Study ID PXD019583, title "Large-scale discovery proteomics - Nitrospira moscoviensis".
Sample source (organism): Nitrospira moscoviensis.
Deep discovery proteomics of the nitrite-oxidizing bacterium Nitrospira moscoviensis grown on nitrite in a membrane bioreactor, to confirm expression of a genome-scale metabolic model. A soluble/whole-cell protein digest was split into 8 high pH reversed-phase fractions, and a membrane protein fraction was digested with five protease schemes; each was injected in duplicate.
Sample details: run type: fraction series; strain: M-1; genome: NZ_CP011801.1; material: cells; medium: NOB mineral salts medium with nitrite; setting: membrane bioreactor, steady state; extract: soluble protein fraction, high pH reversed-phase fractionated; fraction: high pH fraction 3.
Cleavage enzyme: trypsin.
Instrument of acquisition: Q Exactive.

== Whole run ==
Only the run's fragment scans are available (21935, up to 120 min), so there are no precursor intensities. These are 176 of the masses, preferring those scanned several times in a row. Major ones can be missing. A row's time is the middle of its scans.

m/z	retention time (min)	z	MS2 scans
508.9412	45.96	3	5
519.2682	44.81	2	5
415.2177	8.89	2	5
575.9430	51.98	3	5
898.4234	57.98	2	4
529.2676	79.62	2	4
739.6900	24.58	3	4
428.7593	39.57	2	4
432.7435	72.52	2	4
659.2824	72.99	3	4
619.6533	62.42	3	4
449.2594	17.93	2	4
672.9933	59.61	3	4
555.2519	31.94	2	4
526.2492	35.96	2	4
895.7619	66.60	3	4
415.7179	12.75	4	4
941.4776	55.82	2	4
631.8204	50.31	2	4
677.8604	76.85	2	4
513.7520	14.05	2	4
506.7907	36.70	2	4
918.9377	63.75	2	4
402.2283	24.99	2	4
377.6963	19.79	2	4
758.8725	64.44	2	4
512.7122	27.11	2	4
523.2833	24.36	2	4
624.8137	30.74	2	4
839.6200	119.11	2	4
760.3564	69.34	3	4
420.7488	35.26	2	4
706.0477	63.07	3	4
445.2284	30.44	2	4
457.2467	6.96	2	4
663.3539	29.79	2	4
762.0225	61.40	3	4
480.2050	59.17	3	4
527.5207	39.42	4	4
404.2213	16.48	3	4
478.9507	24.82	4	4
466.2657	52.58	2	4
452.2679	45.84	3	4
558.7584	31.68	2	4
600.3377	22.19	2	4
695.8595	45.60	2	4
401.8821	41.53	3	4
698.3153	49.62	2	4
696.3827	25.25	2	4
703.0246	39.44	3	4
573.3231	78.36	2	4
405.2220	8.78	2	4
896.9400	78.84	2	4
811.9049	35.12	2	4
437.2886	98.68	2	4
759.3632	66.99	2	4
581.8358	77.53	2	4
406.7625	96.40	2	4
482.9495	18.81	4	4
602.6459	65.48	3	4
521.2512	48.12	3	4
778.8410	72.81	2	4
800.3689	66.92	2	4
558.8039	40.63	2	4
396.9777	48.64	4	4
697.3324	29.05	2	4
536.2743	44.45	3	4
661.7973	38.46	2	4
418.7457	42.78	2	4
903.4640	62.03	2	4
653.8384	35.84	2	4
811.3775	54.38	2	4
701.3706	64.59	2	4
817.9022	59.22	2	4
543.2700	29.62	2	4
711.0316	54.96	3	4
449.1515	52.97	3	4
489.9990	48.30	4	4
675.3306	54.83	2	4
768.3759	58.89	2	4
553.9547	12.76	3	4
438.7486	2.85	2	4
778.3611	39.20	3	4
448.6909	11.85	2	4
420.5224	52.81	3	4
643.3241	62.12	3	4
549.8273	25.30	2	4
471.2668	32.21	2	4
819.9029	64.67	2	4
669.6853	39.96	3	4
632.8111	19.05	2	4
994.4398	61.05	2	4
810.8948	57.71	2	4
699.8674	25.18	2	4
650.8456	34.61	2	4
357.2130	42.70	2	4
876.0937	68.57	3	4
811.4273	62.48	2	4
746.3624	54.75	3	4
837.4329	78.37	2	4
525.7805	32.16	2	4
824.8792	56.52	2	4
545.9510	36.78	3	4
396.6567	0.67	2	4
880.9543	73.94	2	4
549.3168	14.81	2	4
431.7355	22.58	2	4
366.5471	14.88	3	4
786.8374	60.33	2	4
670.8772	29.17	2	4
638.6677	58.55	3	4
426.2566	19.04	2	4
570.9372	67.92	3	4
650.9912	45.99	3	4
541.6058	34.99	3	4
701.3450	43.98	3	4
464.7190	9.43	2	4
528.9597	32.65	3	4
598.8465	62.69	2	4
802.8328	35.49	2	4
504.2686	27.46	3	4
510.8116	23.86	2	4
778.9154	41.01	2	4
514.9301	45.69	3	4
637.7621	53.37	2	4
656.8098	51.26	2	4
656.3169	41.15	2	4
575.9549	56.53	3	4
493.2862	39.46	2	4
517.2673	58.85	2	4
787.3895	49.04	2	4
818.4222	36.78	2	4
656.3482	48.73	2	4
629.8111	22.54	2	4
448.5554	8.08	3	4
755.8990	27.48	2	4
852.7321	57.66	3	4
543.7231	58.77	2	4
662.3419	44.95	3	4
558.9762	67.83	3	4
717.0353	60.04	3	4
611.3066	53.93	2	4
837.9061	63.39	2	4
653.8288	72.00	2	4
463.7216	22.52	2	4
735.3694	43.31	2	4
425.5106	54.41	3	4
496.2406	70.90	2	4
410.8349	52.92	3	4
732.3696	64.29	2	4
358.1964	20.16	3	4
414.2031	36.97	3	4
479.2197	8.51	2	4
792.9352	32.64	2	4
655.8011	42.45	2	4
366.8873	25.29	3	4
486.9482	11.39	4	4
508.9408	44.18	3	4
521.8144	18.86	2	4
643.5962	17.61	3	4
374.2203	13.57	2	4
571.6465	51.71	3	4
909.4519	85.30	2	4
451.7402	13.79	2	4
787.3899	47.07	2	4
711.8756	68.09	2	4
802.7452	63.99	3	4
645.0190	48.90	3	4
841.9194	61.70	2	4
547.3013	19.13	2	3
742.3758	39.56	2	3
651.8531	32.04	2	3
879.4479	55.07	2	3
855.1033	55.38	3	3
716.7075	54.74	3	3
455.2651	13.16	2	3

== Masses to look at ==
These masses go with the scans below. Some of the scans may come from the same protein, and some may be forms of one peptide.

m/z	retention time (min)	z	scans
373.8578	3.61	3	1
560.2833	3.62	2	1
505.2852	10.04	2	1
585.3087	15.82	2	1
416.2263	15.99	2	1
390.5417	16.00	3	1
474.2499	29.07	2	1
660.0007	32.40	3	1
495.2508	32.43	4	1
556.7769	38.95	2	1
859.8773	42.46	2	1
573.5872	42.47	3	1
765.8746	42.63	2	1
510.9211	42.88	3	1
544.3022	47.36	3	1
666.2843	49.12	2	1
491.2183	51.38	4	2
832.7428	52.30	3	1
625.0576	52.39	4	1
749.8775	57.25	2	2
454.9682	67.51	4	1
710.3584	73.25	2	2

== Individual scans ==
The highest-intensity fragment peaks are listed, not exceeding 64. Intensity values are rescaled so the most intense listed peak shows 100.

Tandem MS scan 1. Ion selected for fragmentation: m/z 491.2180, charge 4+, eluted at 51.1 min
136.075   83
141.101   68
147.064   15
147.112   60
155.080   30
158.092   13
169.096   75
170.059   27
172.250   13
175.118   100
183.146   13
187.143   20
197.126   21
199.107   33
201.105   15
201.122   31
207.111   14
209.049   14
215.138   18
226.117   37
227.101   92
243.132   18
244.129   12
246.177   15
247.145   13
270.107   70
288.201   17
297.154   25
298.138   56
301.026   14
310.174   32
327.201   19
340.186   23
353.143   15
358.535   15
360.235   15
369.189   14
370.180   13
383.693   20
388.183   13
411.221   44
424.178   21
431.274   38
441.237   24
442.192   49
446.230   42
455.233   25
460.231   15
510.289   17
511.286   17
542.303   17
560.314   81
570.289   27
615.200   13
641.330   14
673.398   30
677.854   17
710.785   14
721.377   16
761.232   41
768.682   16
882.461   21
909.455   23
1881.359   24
Rank 1: unidentified

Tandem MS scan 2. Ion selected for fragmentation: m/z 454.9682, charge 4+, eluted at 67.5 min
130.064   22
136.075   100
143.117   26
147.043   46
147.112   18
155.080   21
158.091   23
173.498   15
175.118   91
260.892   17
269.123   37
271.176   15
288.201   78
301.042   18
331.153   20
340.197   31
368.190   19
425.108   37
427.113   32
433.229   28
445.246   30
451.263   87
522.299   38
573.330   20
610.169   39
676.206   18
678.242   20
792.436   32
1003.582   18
Rank 1: none found

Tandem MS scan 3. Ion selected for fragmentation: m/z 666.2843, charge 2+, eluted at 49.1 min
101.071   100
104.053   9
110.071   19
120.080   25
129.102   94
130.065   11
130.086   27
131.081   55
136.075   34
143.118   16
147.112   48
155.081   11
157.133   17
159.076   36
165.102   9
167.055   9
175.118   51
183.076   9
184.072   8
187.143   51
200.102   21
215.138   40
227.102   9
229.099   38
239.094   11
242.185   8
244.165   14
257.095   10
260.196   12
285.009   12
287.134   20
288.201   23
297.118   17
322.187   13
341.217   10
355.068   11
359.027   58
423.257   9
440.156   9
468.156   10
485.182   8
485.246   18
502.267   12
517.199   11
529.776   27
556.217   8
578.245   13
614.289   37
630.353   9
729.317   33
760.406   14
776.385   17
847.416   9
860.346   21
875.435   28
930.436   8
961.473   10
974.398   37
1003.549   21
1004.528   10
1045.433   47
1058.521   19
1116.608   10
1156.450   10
Rank 1: SAQANMDEYFR (confidence 99%)
Source protein: NFACT RNA-binding domain-containing protein (NITMOv2_3667, A0A0K2GGU2)
Assignments:
101.071	Imm-Q
104.053	Imm-M
120.080	Imm-F
131.081	a2+
136.075	Imm-Y
159.076	b2+
175.118	y1+
287.134	b3+
322.187	y2+
485.246	y3+
578.245	y9-H2O++
614.289	y4+
729.317	y5+
860.346	y6+
974.398	y7+
1045.433	y8+

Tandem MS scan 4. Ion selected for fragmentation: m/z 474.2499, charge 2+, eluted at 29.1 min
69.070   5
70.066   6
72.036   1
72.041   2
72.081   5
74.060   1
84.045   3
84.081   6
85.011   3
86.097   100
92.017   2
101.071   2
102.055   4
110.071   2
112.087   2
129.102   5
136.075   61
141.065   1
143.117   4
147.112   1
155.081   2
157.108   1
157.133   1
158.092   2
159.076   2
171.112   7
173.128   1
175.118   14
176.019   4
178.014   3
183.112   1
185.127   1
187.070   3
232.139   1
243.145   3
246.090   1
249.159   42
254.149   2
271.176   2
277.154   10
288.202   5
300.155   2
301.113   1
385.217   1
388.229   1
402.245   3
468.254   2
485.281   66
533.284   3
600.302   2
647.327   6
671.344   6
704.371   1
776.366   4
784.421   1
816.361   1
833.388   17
Rank 1: YLADPGVGR (confidence 99%)
Source protein: Haem-binding uptake Tiki superfamily ChaN domain-containing protein (NITMOv2_0262, A0A0K2G6V1)
Assignments:
70.066	Imm-P
72.081	Imm-V
86.097	Imm-L/I
112.087	Imm-R-NH3
136.075	Imm-Y
155.081	internal PG
157.108	y1-H2O+
157.133	internal LA-CO
158.092	y1-NH3+
159.076	internal AD-CO
175.118	y1+
185.127	internal LA
187.070	internal AD
232.139	y2+
243.145	y5++
249.159	a2+
254.149	internal PGV
277.154	b2+
388.229	y4+
468.254	y5-NH3+
485.281	y5+
600.302	y6+
671.344	y7+
784.421	y8+
Probable co-eluting peptide: IGENMNIR, charge 2, m/z 473.74; its peaks: b2+ 171.112, y2+ 288.202, b3+ 300.155, y3+ 402.245, y4+ 533.284, y5+ 647.327, y6+ 776.366, y7+ 833.388

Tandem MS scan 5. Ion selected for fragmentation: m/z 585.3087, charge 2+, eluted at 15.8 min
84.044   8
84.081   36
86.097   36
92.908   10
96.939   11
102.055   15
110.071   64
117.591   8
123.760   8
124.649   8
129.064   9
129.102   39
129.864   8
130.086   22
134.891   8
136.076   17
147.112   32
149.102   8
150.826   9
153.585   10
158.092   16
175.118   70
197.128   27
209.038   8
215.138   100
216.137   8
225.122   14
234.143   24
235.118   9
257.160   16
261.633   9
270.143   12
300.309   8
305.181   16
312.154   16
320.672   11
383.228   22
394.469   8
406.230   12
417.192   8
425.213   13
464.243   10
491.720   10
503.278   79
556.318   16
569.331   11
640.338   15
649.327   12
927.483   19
Rank 1: ELSSLHPTASK (confidence 99%)
Source protein: Carbamoyltransferase (NITMOv2_0344, A0A0K2G849)
Assignments:
84.044	Imm-E-H2O
84.081	Imm-K-NH3
86.097	Imm-L/I
102.055	a1+
110.071	Imm-H
129.102	y1-H2O+
130.086	y1-NH3+
147.112	y1+
215.138	a2+
216.137	y2-H2O+
225.122	b2-H2O+
234.143	y2+
235.118	internal HP
270.143	internal PTA
305.181	y3+
312.154	b3-H2O+
320.672	y6++
406.230	y4+
417.192	b4+
425.213	internal SSLH
464.243	y9++
503.278	y5+
640.338	y6+
649.327	b6-H2O+
927.483	y9+

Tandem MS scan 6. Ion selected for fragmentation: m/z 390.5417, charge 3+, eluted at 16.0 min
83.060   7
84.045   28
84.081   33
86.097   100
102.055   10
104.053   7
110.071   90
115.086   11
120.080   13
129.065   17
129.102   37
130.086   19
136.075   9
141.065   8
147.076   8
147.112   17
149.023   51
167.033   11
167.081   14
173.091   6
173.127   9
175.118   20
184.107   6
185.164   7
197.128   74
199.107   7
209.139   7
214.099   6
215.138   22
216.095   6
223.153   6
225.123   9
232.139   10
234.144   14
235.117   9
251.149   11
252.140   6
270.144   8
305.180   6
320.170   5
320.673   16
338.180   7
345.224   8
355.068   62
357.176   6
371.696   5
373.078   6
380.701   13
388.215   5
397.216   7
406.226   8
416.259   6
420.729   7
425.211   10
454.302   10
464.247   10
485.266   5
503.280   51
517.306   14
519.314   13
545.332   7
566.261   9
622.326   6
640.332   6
The same neutral mass as scan 5, at another charge and at about the same time. The peaks in common include scan 5's y1+, y2+, y3+, y4+, y5+, y6+, y6++ and y9++.
Rank 1: ELSSLHPTASK (confidence 99%)
Source protein: Carbamoyltransferase (NITMOv2_0344, A0A0K2G849)
Assignments:
84.045	Imm-E-H2O
84.081	Imm-K-NH3
86.097	Imm-L/I
102.055	a1+
110.071	Imm-H
129.102	y1-H2O+
130.086	y1-NH3+
147.112	y1+
215.138	a2+
225.123	b2-H2O+
234.144	y2+
252.140	y5++
270.144	internal PTA
305.180	y3+
320.170	internal SLH-H2O
320.673	y6++
338.180	internal SLH
357.176	internal PTAS
388.215	y4-H2O+
406.226	y4+
420.729	y8++
425.211	internal SSLH
464.247	y9++
485.266	y5-H2O+
503.280	y5+
622.326	y6-H2O+
640.332	y6+

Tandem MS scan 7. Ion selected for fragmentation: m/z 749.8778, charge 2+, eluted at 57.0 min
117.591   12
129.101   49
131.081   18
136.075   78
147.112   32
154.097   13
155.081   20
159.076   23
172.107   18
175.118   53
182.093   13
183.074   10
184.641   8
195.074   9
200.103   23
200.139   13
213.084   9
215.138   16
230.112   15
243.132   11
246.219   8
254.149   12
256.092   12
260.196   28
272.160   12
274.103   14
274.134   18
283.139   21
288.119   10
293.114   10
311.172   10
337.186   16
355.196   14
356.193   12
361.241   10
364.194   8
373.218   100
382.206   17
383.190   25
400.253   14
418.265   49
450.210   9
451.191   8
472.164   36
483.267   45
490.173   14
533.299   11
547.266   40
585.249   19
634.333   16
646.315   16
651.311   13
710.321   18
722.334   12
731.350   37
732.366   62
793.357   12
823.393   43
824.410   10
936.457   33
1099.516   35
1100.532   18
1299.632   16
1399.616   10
Rank 1: QATVYLTAYDPTR (confidence 99%)
Source protein: Haem-binding uptake Tiki superfamily ChaN domain-containing protein (NITMOv2_0262, A0A0K2G6V1)
Assignments:
136.075	Imm-Y
172.107	a2+
175.118	y1+
182.093	b2-H2O+
183.074	b2-NH3+
200.103	b2+
254.149	internal ATV-H2O
272.160	internal ATV
283.139	b3-H2O+
356.193	y3-NH3+
373.218	y3+
382.206	b4-H2O+
383.190	b4-NH3+
651.311	y5+
823.393	y7+

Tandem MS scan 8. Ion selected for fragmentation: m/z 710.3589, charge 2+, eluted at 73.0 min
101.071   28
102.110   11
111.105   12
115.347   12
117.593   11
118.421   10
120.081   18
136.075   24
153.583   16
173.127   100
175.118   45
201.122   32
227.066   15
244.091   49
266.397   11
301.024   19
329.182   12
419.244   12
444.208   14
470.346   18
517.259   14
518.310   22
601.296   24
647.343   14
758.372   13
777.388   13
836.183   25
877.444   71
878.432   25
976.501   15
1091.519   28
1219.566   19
Rank 1: SIQDVTEEVMLR (confidence 99%)
Source protein: Carbamoyltransferase (NITMOv2_0344, A0A0K2G849)
Assignments:
101.071	Imm-Q
173.127	a2+
175.118	y1+
201.122	b2+
244.091	internal QD
329.182	b3+
419.244	y3+
444.208	b4+
518.310	y4+
601.296	y10-H2O++
647.343	y5+
758.372	y6-H2O+
877.444	y7+
976.501	y8+
1091.519	y9+

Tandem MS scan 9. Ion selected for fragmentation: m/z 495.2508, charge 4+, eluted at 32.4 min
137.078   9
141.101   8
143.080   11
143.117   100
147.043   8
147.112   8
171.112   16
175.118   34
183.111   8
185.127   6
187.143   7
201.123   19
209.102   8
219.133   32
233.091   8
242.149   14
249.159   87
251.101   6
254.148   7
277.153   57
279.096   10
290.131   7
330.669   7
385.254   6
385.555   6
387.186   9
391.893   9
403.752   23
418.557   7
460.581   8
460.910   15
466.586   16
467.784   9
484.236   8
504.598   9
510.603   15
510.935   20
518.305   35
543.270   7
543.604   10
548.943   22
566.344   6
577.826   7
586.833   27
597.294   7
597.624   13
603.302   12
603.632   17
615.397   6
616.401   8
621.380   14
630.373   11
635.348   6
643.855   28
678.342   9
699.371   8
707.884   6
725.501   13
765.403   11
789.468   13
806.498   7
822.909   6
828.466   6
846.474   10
Rank 1: GLYDDQNHTQPAPRPLR (confidence 99%)
Source protein: Uncharacterized protein (NITMOv2_3356, A0A0K2GFL3)
Assignments:
143.117	a2+
171.112	b2+
175.118	y1+
249.159	internal LY-CO
251.101	internal YD-CO
277.153	internal LY
279.096	internal YD
385.254	y3+
403.752	y7++
467.784	y8++
510.603	y13+++
510.935	y13+++ iso1
518.305	y9++
548.943	y14+++
577.826	y10-H2O++
586.833	y10++
603.302	y15+++
603.632	y15+++ iso1
621.380	y5-NH3+
635.348	y11-NH3++
643.855	y11++
699.371	y12-NH3++
707.884	y12++
765.403	y13++
789.468	y7-NH3+
806.498	y7+
822.909	y14++

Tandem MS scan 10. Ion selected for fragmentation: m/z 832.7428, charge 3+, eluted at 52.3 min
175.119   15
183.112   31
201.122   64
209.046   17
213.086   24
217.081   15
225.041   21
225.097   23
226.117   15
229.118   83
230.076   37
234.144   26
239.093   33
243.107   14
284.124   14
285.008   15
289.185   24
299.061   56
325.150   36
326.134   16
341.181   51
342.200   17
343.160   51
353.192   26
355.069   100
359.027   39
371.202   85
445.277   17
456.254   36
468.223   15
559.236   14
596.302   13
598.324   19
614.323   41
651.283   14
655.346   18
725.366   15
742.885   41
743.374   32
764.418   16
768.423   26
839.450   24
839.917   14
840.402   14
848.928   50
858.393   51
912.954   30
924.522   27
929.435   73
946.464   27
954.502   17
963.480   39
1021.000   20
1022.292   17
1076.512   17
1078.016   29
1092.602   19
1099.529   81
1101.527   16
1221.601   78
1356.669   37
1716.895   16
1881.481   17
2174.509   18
Rank 1: IDLNDTGAPDKGSLGLADESGVHSK (confidence 99%)
Source protein: Uncharacterized protein (NITMOv2_1109, A0A0K2G9C6)
Assignments:
201.122	a2+
213.086	internal PD
217.081	internal DT
225.097	internal HS
226.117	internal GAP
229.118	b2+
230.076	internal ND
234.144	y2+
284.124	internal APD
341.181	internal PDK
342.200	b3+
343.160	internal DLN
353.192	y3-H2O+
371.202	y3+
614.323	y6+
742.885	y15++
743.374	y7+
839.917	y17-H2O++
840.402	y17-NH3++
848.928	y17++
858.393	y8+
912.954	y19++
929.435	y9+
963.480	y20++
1021.000	y21++
1078.016	y22++
1099.529	y11+
1356.669	y14+

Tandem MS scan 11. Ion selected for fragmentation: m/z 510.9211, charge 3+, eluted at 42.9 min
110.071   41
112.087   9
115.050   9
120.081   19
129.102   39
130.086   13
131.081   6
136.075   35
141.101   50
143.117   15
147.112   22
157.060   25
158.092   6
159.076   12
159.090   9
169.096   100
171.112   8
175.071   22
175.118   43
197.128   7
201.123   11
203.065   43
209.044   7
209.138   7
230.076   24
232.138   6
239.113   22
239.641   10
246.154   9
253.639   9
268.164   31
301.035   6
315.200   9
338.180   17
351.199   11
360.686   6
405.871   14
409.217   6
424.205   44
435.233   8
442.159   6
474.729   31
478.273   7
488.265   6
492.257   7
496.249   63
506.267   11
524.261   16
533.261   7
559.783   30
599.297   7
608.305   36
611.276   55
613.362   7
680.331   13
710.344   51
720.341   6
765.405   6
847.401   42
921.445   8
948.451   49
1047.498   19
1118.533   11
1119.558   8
Rank 1: SDIPAVTHVDYSAR (confidence 99%)
Source protein: Carbamoyltransferase (NITMOv2_0344, A0A0K2G849)
Assignments:
110.071	Imm-H
112.087	Imm-R-NH3
131.081	internal SA-CO
136.075	Imm-Y
141.101	internal PA-CO
143.117	internal AV-CO
158.092	y1-NH3+
159.076	internal SA
169.096	internal PA
171.112	internal AV
175.071	a2+
175.118	y1+
201.123	internal VT
203.065	b2+
239.113	internal TH
246.154	y2+
268.164	internal PAV
338.180	internal VTH
405.871	y11+++
409.217	internal AVTH
424.205	y7++
474.729	y8++
496.249	y4+
506.267	internal PAVTH
524.261	y9++
559.783	y10++
599.297	y11-H2O++
608.305	y11++
611.276	y5+
710.344	y6+
847.401	y7+
948.451	y8+

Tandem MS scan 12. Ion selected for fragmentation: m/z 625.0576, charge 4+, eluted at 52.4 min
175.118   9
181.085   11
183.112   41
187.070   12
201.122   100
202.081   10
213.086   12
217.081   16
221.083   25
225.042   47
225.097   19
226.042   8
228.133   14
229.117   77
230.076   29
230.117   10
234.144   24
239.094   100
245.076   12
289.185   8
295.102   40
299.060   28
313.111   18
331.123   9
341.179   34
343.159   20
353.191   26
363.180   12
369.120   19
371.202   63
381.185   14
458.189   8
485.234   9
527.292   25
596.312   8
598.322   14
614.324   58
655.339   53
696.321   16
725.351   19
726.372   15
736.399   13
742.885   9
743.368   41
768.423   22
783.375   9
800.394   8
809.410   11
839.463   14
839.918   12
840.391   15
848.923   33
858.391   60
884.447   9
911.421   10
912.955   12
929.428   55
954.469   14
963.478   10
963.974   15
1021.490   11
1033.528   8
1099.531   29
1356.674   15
Rank 1: IDLNDTGAPDKGSLGLADESGVHSK with an M+1 precursor (confidence 95%)
Source protein: Uncharacterized protein (NITMOv2_1109, A0A0K2G9C6)
Assignments:
187.070	internal AD
201.122	a2+
202.081	internal ND-CO
213.086	internal PD
217.081	internal DT
225.097	internal HS
228.133	internal LN
229.117	b2+
230.076	internal ND
234.144	y2+
245.076	internal DE
313.111	internal NDT-H2O
331.123	internal NDT
341.179	internal PDK
343.159	internal DLN
353.191	y3-H2O+
363.180	y7-H2O++
371.202	y3+
381.185	internal SGVH
458.189	internal DLND
485.234	internal PDKGS
527.292	y5+
596.312	y6-H2O+
614.324	y6+
725.351	y7-H2O+
742.885	y15++
743.368	y7+
839.918	y17-H2O++
848.923	y17++
858.391	y8+
884.447	y18++
911.421	y9-H2O+
912.955	y19++
929.428	y9+
954.469	y20-H2O++
963.478	y20++
963.974	y20++ iso1
1099.531	y11+
1356.674	y14+

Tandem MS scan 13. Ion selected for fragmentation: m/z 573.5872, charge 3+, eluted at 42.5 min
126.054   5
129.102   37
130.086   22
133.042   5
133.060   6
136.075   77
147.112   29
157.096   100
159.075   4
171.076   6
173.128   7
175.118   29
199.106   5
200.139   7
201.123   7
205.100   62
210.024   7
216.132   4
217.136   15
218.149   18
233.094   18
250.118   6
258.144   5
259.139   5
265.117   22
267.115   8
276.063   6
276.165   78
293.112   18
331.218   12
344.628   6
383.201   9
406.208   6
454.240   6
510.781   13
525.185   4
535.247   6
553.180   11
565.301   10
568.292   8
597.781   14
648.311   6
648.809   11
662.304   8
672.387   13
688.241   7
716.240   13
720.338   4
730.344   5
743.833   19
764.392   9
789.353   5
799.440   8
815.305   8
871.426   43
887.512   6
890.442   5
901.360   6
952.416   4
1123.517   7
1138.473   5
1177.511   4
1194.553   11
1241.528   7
Rank 1: TMYEASMVRDEGMAK (confidence 99%)
Source protein: Haem-binding uptake Tiki superfamily ChaN domain-containing protein (NITMOv2_0262, A0A0K2G6V1)
Assignments:
129.102	y1-H2O+
130.086	y1-NH3+
136.075	Imm-Y
147.112	y1+
200.139	y2-H2O+
201.123	y2-NH3+
205.100	a2+
218.149	y2+
233.094	b2+
406.208	y4+
535.247	y5+
597.781	y11++
662.304	y12++
743.833	y13++
789.353	y7-NH3+
1123.517	y10+
1194.553	y11+

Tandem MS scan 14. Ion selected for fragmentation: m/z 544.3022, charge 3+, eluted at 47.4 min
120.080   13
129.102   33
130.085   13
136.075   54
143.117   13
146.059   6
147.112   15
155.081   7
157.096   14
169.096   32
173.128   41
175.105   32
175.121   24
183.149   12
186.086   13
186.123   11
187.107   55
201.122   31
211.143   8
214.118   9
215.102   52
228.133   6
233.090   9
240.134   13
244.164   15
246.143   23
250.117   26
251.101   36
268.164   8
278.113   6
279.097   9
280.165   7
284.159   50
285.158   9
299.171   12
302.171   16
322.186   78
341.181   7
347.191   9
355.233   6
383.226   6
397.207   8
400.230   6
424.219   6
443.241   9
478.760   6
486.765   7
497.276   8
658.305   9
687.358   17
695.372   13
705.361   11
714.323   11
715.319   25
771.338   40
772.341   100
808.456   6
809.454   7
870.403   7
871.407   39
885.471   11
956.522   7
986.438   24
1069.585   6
Rank 1: not identified

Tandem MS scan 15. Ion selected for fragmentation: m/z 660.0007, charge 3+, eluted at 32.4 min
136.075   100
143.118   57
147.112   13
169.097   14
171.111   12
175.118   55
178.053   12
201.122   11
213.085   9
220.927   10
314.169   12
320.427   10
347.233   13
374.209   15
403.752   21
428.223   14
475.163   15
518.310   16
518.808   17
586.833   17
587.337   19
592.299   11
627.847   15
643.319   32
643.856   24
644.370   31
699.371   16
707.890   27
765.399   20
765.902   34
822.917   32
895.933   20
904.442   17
Same neutral mass as scan 9, in a different charge state and at about the same time. Shared peaks include scan 9's y1+, y7++, y9++, y10++, y11++, y12++, y13++ and y14++.
Rank 1: GLYDDQNHTQPAPRPLR (confidence 99%)
Source protein: Uncharacterized protein (NITMOv2_3356, A0A0K2GFL3)
Assignments:
136.075	Imm-Y
143.118	a2+
169.097	internal PA
171.111	b2+
175.118	y1+
403.752	y7++
518.310	y9++
518.808	y9++ iso1
586.833	y10++
587.337	y10++ iso1
643.856	y11++
699.371	y12-NH3++
707.890	y12++
765.399	y13++
765.902	y13++ iso1
822.917	y14++
895.933	y15-NH3++
904.442	y15++

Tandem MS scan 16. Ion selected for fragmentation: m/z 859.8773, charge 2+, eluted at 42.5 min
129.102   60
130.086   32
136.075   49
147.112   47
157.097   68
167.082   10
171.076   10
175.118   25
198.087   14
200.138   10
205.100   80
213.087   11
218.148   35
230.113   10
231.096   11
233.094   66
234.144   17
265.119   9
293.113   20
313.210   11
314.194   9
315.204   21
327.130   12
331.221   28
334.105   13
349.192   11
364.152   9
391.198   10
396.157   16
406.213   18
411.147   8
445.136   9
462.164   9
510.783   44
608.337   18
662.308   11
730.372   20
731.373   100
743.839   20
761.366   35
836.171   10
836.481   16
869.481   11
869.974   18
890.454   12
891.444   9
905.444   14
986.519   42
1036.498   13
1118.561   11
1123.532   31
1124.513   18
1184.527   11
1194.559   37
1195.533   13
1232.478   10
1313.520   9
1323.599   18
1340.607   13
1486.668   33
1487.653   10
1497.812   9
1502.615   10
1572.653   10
Same neutral mass as scan 13, at another charge and at about the same time. The peaks in common include scan 13's b2+, y1+, y2+, y4+, y10+, y11+, y12++ and y13++.
Rank 1: TMYEASMVRDEGMAK (confidence 99%)
Source protein: Haem-binding uptake Tiki superfamily ChaN domain-containing protein (NITMOv2_0262, A0A0K2G6V1)
Assignments:
129.102	y1-H2O+
130.086	y1-NH3+
136.075	Imm-Y
147.112	y1+
200.138	y2-H2O+
205.100	a2+
218.148	y2+
233.094	b2+
349.192	y3+
364.152	internal YEA
396.157	b3+
406.213	y4+
662.308	y12++
743.839	y13++
905.444	y8+
1036.498	y9+
1123.532	y10+
1184.527	b10+
1194.559	y11+
1323.599	y12+
1486.668	y13+
1572.653	b14+

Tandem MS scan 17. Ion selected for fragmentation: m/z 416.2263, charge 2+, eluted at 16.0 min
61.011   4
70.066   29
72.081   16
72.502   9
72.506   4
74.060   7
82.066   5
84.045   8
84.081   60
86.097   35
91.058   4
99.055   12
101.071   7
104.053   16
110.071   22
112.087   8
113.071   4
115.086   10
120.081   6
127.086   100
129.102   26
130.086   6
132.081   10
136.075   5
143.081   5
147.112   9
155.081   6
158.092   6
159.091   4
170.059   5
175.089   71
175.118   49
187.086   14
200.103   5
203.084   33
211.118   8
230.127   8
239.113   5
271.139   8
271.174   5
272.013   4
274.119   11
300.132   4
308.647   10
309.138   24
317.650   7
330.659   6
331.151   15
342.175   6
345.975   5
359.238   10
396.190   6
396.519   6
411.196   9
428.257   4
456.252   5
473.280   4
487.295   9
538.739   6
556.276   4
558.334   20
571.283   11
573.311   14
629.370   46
Rank 1: AMAAQALR (confidence 99%)
Source protein: Uncharacterized protein (NITMOv2_3356, A0A0K2GFL3)
Assignments:
84.045	Imm-Q-NH3
86.097	Imm-L/I
101.071	Imm-Q
104.053	Imm-M
112.087	Imm-R-NH3
158.092	y1-NH3+
175.089	a2+
175.118	y1+
203.084	b2+
271.139	internal AAQ
271.174	y2-NH3+
274.119	b3+
342.175	internal AAQA
359.238	y3+
487.295	y4+
558.334	y5+
629.370	y6+

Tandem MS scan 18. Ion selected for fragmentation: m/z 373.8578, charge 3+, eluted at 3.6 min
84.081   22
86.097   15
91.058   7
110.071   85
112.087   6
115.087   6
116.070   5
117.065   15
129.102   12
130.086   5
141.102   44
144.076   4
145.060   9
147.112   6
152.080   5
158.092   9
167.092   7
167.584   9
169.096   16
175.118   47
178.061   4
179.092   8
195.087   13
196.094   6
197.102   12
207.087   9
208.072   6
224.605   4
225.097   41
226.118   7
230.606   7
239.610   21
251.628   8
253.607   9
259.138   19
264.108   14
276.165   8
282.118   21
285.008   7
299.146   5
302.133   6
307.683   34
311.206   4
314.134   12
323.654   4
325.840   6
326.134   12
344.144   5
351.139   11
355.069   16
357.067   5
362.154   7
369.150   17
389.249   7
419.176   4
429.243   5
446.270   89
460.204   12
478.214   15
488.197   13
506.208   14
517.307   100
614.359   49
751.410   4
Rank 1: SGHSHPAGLTR (confidence 99%)
Source protein: Lipoprotein (NITMOv2_2118, A0A0K2GC55)
Assignments:
86.097	Imm-L/I
110.071	Imm-H
112.087	Imm-R-NH3
117.065	a2+
141.102	internal PA-CO
145.060	b2+
158.092	y1-NH3+
167.092	internal GH-CO
169.096	internal PA
175.118	y1+
195.087	internal GH
197.102	internal HS-CO
207.087	internal HS-H2O
225.097	internal HS
226.118	internal PAG
253.607	b5++
259.138	y2-NH3+
264.108	b3-H2O+
276.165	y2+
282.118	b3+
302.133	b6++
307.683	y6++
325.840	y9+++
344.144	internal HSH-H2O
351.139	b4-H2O+
362.154	internal HSH
369.150	b4+
389.249	y3+
419.176	internal GHSH
429.243	y4-NH3+
446.270	y4+
478.214	a5+
488.197	b5-H2O+
506.208	b5+
517.307	y5+
614.359	y6+
751.410	y7+

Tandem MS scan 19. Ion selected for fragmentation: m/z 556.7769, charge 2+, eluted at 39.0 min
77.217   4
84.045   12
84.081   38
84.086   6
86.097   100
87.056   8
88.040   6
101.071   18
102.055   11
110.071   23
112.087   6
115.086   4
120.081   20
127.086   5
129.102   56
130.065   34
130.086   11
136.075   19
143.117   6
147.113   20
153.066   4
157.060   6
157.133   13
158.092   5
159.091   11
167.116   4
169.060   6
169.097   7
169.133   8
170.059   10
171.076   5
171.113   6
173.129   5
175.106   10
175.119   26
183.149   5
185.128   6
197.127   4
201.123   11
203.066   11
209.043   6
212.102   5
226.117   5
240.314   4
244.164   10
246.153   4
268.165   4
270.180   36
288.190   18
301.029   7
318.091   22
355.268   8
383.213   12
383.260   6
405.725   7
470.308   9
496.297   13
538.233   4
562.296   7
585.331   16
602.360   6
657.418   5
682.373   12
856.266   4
Rank 1: SDDLWLHAR (confidence 99%)
Source protein: NFACT RNA-binding domain-containing protein (NITMOv2_3667, A0A0K2GGU2)
Assignments:
86.097	Imm-L/I
88.040	Imm-D
110.071	Imm-H
112.087	Imm-R-NH3
158.092	y1-NH3+
159.091	Imm-W
175.119	y1+
203.066	b2+
246.153	y2+
318.091	b3+
383.213	y3+
496.297	y4+
682.373	y5+

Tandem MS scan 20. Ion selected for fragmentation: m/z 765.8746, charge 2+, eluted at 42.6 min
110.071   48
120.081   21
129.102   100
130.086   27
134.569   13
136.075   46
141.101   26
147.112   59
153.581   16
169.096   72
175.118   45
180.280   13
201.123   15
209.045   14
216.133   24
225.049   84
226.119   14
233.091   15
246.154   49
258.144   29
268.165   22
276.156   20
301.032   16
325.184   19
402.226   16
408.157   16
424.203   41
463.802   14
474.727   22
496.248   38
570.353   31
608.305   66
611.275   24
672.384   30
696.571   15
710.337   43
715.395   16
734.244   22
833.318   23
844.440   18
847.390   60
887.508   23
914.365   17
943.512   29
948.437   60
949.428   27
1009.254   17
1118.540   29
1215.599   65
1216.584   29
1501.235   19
The same neutral mass as scan 11, in a different charge state and at about the same time. The peaks in common include that scan's y4+, y5+, y6+, y7+, y7++, y8+, y8++ and y11++.
Rank 1: SDIPAVTHVDYSAR (confidence 99%)
Source protein: Carbamoyltransferase (NITMOv2_0344, A0A0K2G849)
Assignments:
110.071	Imm-H
136.075	Imm-Y
175.118	y1+
246.154	y2+
268.165	internal PAV
424.203	y7++
474.727	y8++
496.248	y4+
608.305	y11++
611.275	y5+
710.337	y6+
847.390	y7+
948.437	y8+
1118.540	y10+
1215.599	y11+

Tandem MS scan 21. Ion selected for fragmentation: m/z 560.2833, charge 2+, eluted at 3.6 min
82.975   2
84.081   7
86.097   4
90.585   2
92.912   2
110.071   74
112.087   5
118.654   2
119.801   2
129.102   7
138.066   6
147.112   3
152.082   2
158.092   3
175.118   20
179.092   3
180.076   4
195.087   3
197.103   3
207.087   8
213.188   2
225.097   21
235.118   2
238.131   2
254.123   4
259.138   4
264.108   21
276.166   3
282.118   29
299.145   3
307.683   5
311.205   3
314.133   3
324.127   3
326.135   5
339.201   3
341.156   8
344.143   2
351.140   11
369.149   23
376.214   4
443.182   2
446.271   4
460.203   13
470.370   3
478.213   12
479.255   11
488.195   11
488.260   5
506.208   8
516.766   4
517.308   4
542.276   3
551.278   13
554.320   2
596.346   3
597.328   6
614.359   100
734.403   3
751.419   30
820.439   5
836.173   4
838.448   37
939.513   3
The same neutral mass as scan 18, in a different charge state and at about the same time. The peaks in common include that scan's b5+, y1+, y2+, y4+, y5+, y6+, y6++ and y7+.
Rank 1: SGHSHPAGLTR (confidence 99%)
Source protein: Lipoprotein (NITMOv2_2118, A0A0K2GC55)
Assignments:
86.097	Imm-L/I
110.071	Imm-H
112.087	Imm-R-NH3
158.092	y1-NH3+
175.118	y1+
195.087	internal GH
197.103	internal HS-CO
207.087	internal HS-H2O
225.097	internal HS
235.118	internal HP
254.123	a3+
259.138	y2-NH3+
264.108	b3-H2O+
276.166	y2+
282.118	b3+
307.683	y6++
339.201	internal PAGL
341.156	a4+
351.140	b4-H2O+
369.149	b4+
376.214	y7++
446.271	y4+
478.213	a5+
479.255	y9-H2O++
488.195	b5-H2O+
488.260	y9++
506.208	b5+
516.766	y10++
517.308	y5+
551.278	precursor-H2O++
596.346	y6-H2O+
597.328	y6-NH3+
614.359	y6+
751.419	y7+
820.439	y8-H2O+
838.448	y8+

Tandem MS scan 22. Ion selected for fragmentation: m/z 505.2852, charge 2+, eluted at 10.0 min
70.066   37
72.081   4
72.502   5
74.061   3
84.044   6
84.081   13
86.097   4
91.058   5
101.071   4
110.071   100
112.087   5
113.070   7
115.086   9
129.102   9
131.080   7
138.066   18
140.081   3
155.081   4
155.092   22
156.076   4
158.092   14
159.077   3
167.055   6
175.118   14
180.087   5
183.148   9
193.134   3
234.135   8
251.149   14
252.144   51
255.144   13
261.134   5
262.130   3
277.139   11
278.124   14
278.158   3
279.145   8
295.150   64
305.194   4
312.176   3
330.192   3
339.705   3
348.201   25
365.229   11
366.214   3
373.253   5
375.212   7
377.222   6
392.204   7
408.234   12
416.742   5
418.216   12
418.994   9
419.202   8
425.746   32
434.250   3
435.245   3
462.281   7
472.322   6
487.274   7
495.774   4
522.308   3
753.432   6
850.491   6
Rank 1: GTPGSHVVVR with an M+1 precursor (confidence 90%)
Source protein: NFACT RNA-binding domain-containing protein (NITMOv2_3667, A0A0K2GGU2)
Assignments:
70.066	Imm-P
72.081	Imm-V
74.061	Imm-T
110.071	Imm-H
112.087	Imm-R-NH3
131.080	a2+
158.092	y1-NH3+
159.077	b2+
175.118	y1+
305.194	y5++
339.705	y6-H2O++
373.253	y3+
377.222	y7++
416.742	y8-H2O++
425.746	y8++
472.322	y4+
495.774	precursor-H2O++
753.432	y7+
850.491	y8+

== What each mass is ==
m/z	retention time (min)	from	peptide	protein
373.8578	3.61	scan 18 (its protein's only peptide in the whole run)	SGHSHPAGLTR	Lipoprotein (A0A0K2GC55) (rests on one peptide)
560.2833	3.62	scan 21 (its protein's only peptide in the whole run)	SGHSHPAGLTR	Lipoprotein (A0A0K2GC55) (rests on one peptide)
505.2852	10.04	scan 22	GTPGSHVVVR with an M+1 precursor	NFACT RNA-binding domain-containing protein (A0A0K2GGU2)
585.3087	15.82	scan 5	ELSSLHPTASK	Carbamoyltransferase (A0A0K2G849)
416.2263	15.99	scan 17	AMAAQALR	Uncharacterized protein (A0A0K2GFL3)
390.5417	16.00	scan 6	ELSSLHPTASK	Carbamoyltransferase (A0A0K2G849)
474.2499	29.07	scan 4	YLADPGVGR	Haem-binding uptake Tiki superfamily ChaN domain-containing protein (A0A0K2G6V1)
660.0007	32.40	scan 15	GLYDDQNHTQPAPRPLR	Uncharacterized protein (A0A0K2GFL3)
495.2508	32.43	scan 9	GLYDDQNHTQPAPRPLR	Uncharacterized protein (A0A0K2GFL3)
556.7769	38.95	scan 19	SDDLWLHAR	NFACT RNA-binding domain-containing protein (A0A0K2GGU2)
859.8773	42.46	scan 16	TMYEASMVRDEGMAK	Haem-binding uptake Tiki superfamily ChaN domain-containing protein (A0A0K2G6V1)
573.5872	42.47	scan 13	TMYEASMVRDEGMAK	Haem-binding uptake Tiki superfamily ChaN domain-containing protein (A0A0K2G6V1)
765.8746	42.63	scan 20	SDIPAVTHVDYSAR	Carbamoyltransferase (A0A0K2G849)
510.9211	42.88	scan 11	SDIPAVTHVDYSAR	Carbamoyltransferase (A0A0K2G849)
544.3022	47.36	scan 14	unlabelled	-
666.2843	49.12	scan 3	SAQANMDEYFR	NFACT RNA-binding domain-containing protein (A0A0K2GGU2)
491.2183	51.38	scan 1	unlabelled	-
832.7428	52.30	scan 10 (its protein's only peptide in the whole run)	IDLNDTGAPDKGSLGLADESGVHSK	Uncharacterized protein (A0A0K2G9C6) (rests on one peptide)
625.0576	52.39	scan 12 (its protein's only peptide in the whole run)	IDLNDTGAPDKGSLGLADESGVHSK with an M+1 precursor	Uncharacterized protein (A0A0K2G9C6) (rests on one peptide)
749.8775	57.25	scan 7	QATVYLTAYDPTR	Haem-binding uptake Tiki superfamily ChaN domain-containing protein (A0A0K2G6V1)
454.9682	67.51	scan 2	unlabelled	-
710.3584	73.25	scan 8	SIQDVTEEVMLR	Carbamoyltransferase (A0A0K2G849)

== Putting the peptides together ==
- Scans 3, 19 and 22: 3 peptides of NFACT RNA-binding domain-containing protein (NITMOv2_3667, A0A0K2GGU2). These scans cover residues 274-284 and 381-399 of its 478 residues.
- Scans 4, 7, 13 and 16: 3 peptides of Haem-binding uptake Tiki superfamily ChaN domain-containing protein (NITMOv2_0262, A0A0K2G6V1). These scans cover residues 116-124, 223-237 and 286-298 of its 329 residues.
- Scans 5, 6, 8, 11 and 20: 3 peptides of Carbamoyltransferase (NITMOv2_0344, A0A0K2G849). These scans cover residues 113-123, 282-293 and 515-528 of its 615 residues.
- Scans 9, 15 and 17: 2 peptides of Uncharacterized protein (NITMOv2_3356, A0A0K2GFL3). These scans cover residues 122-129 and 212-228 of its 593 residues.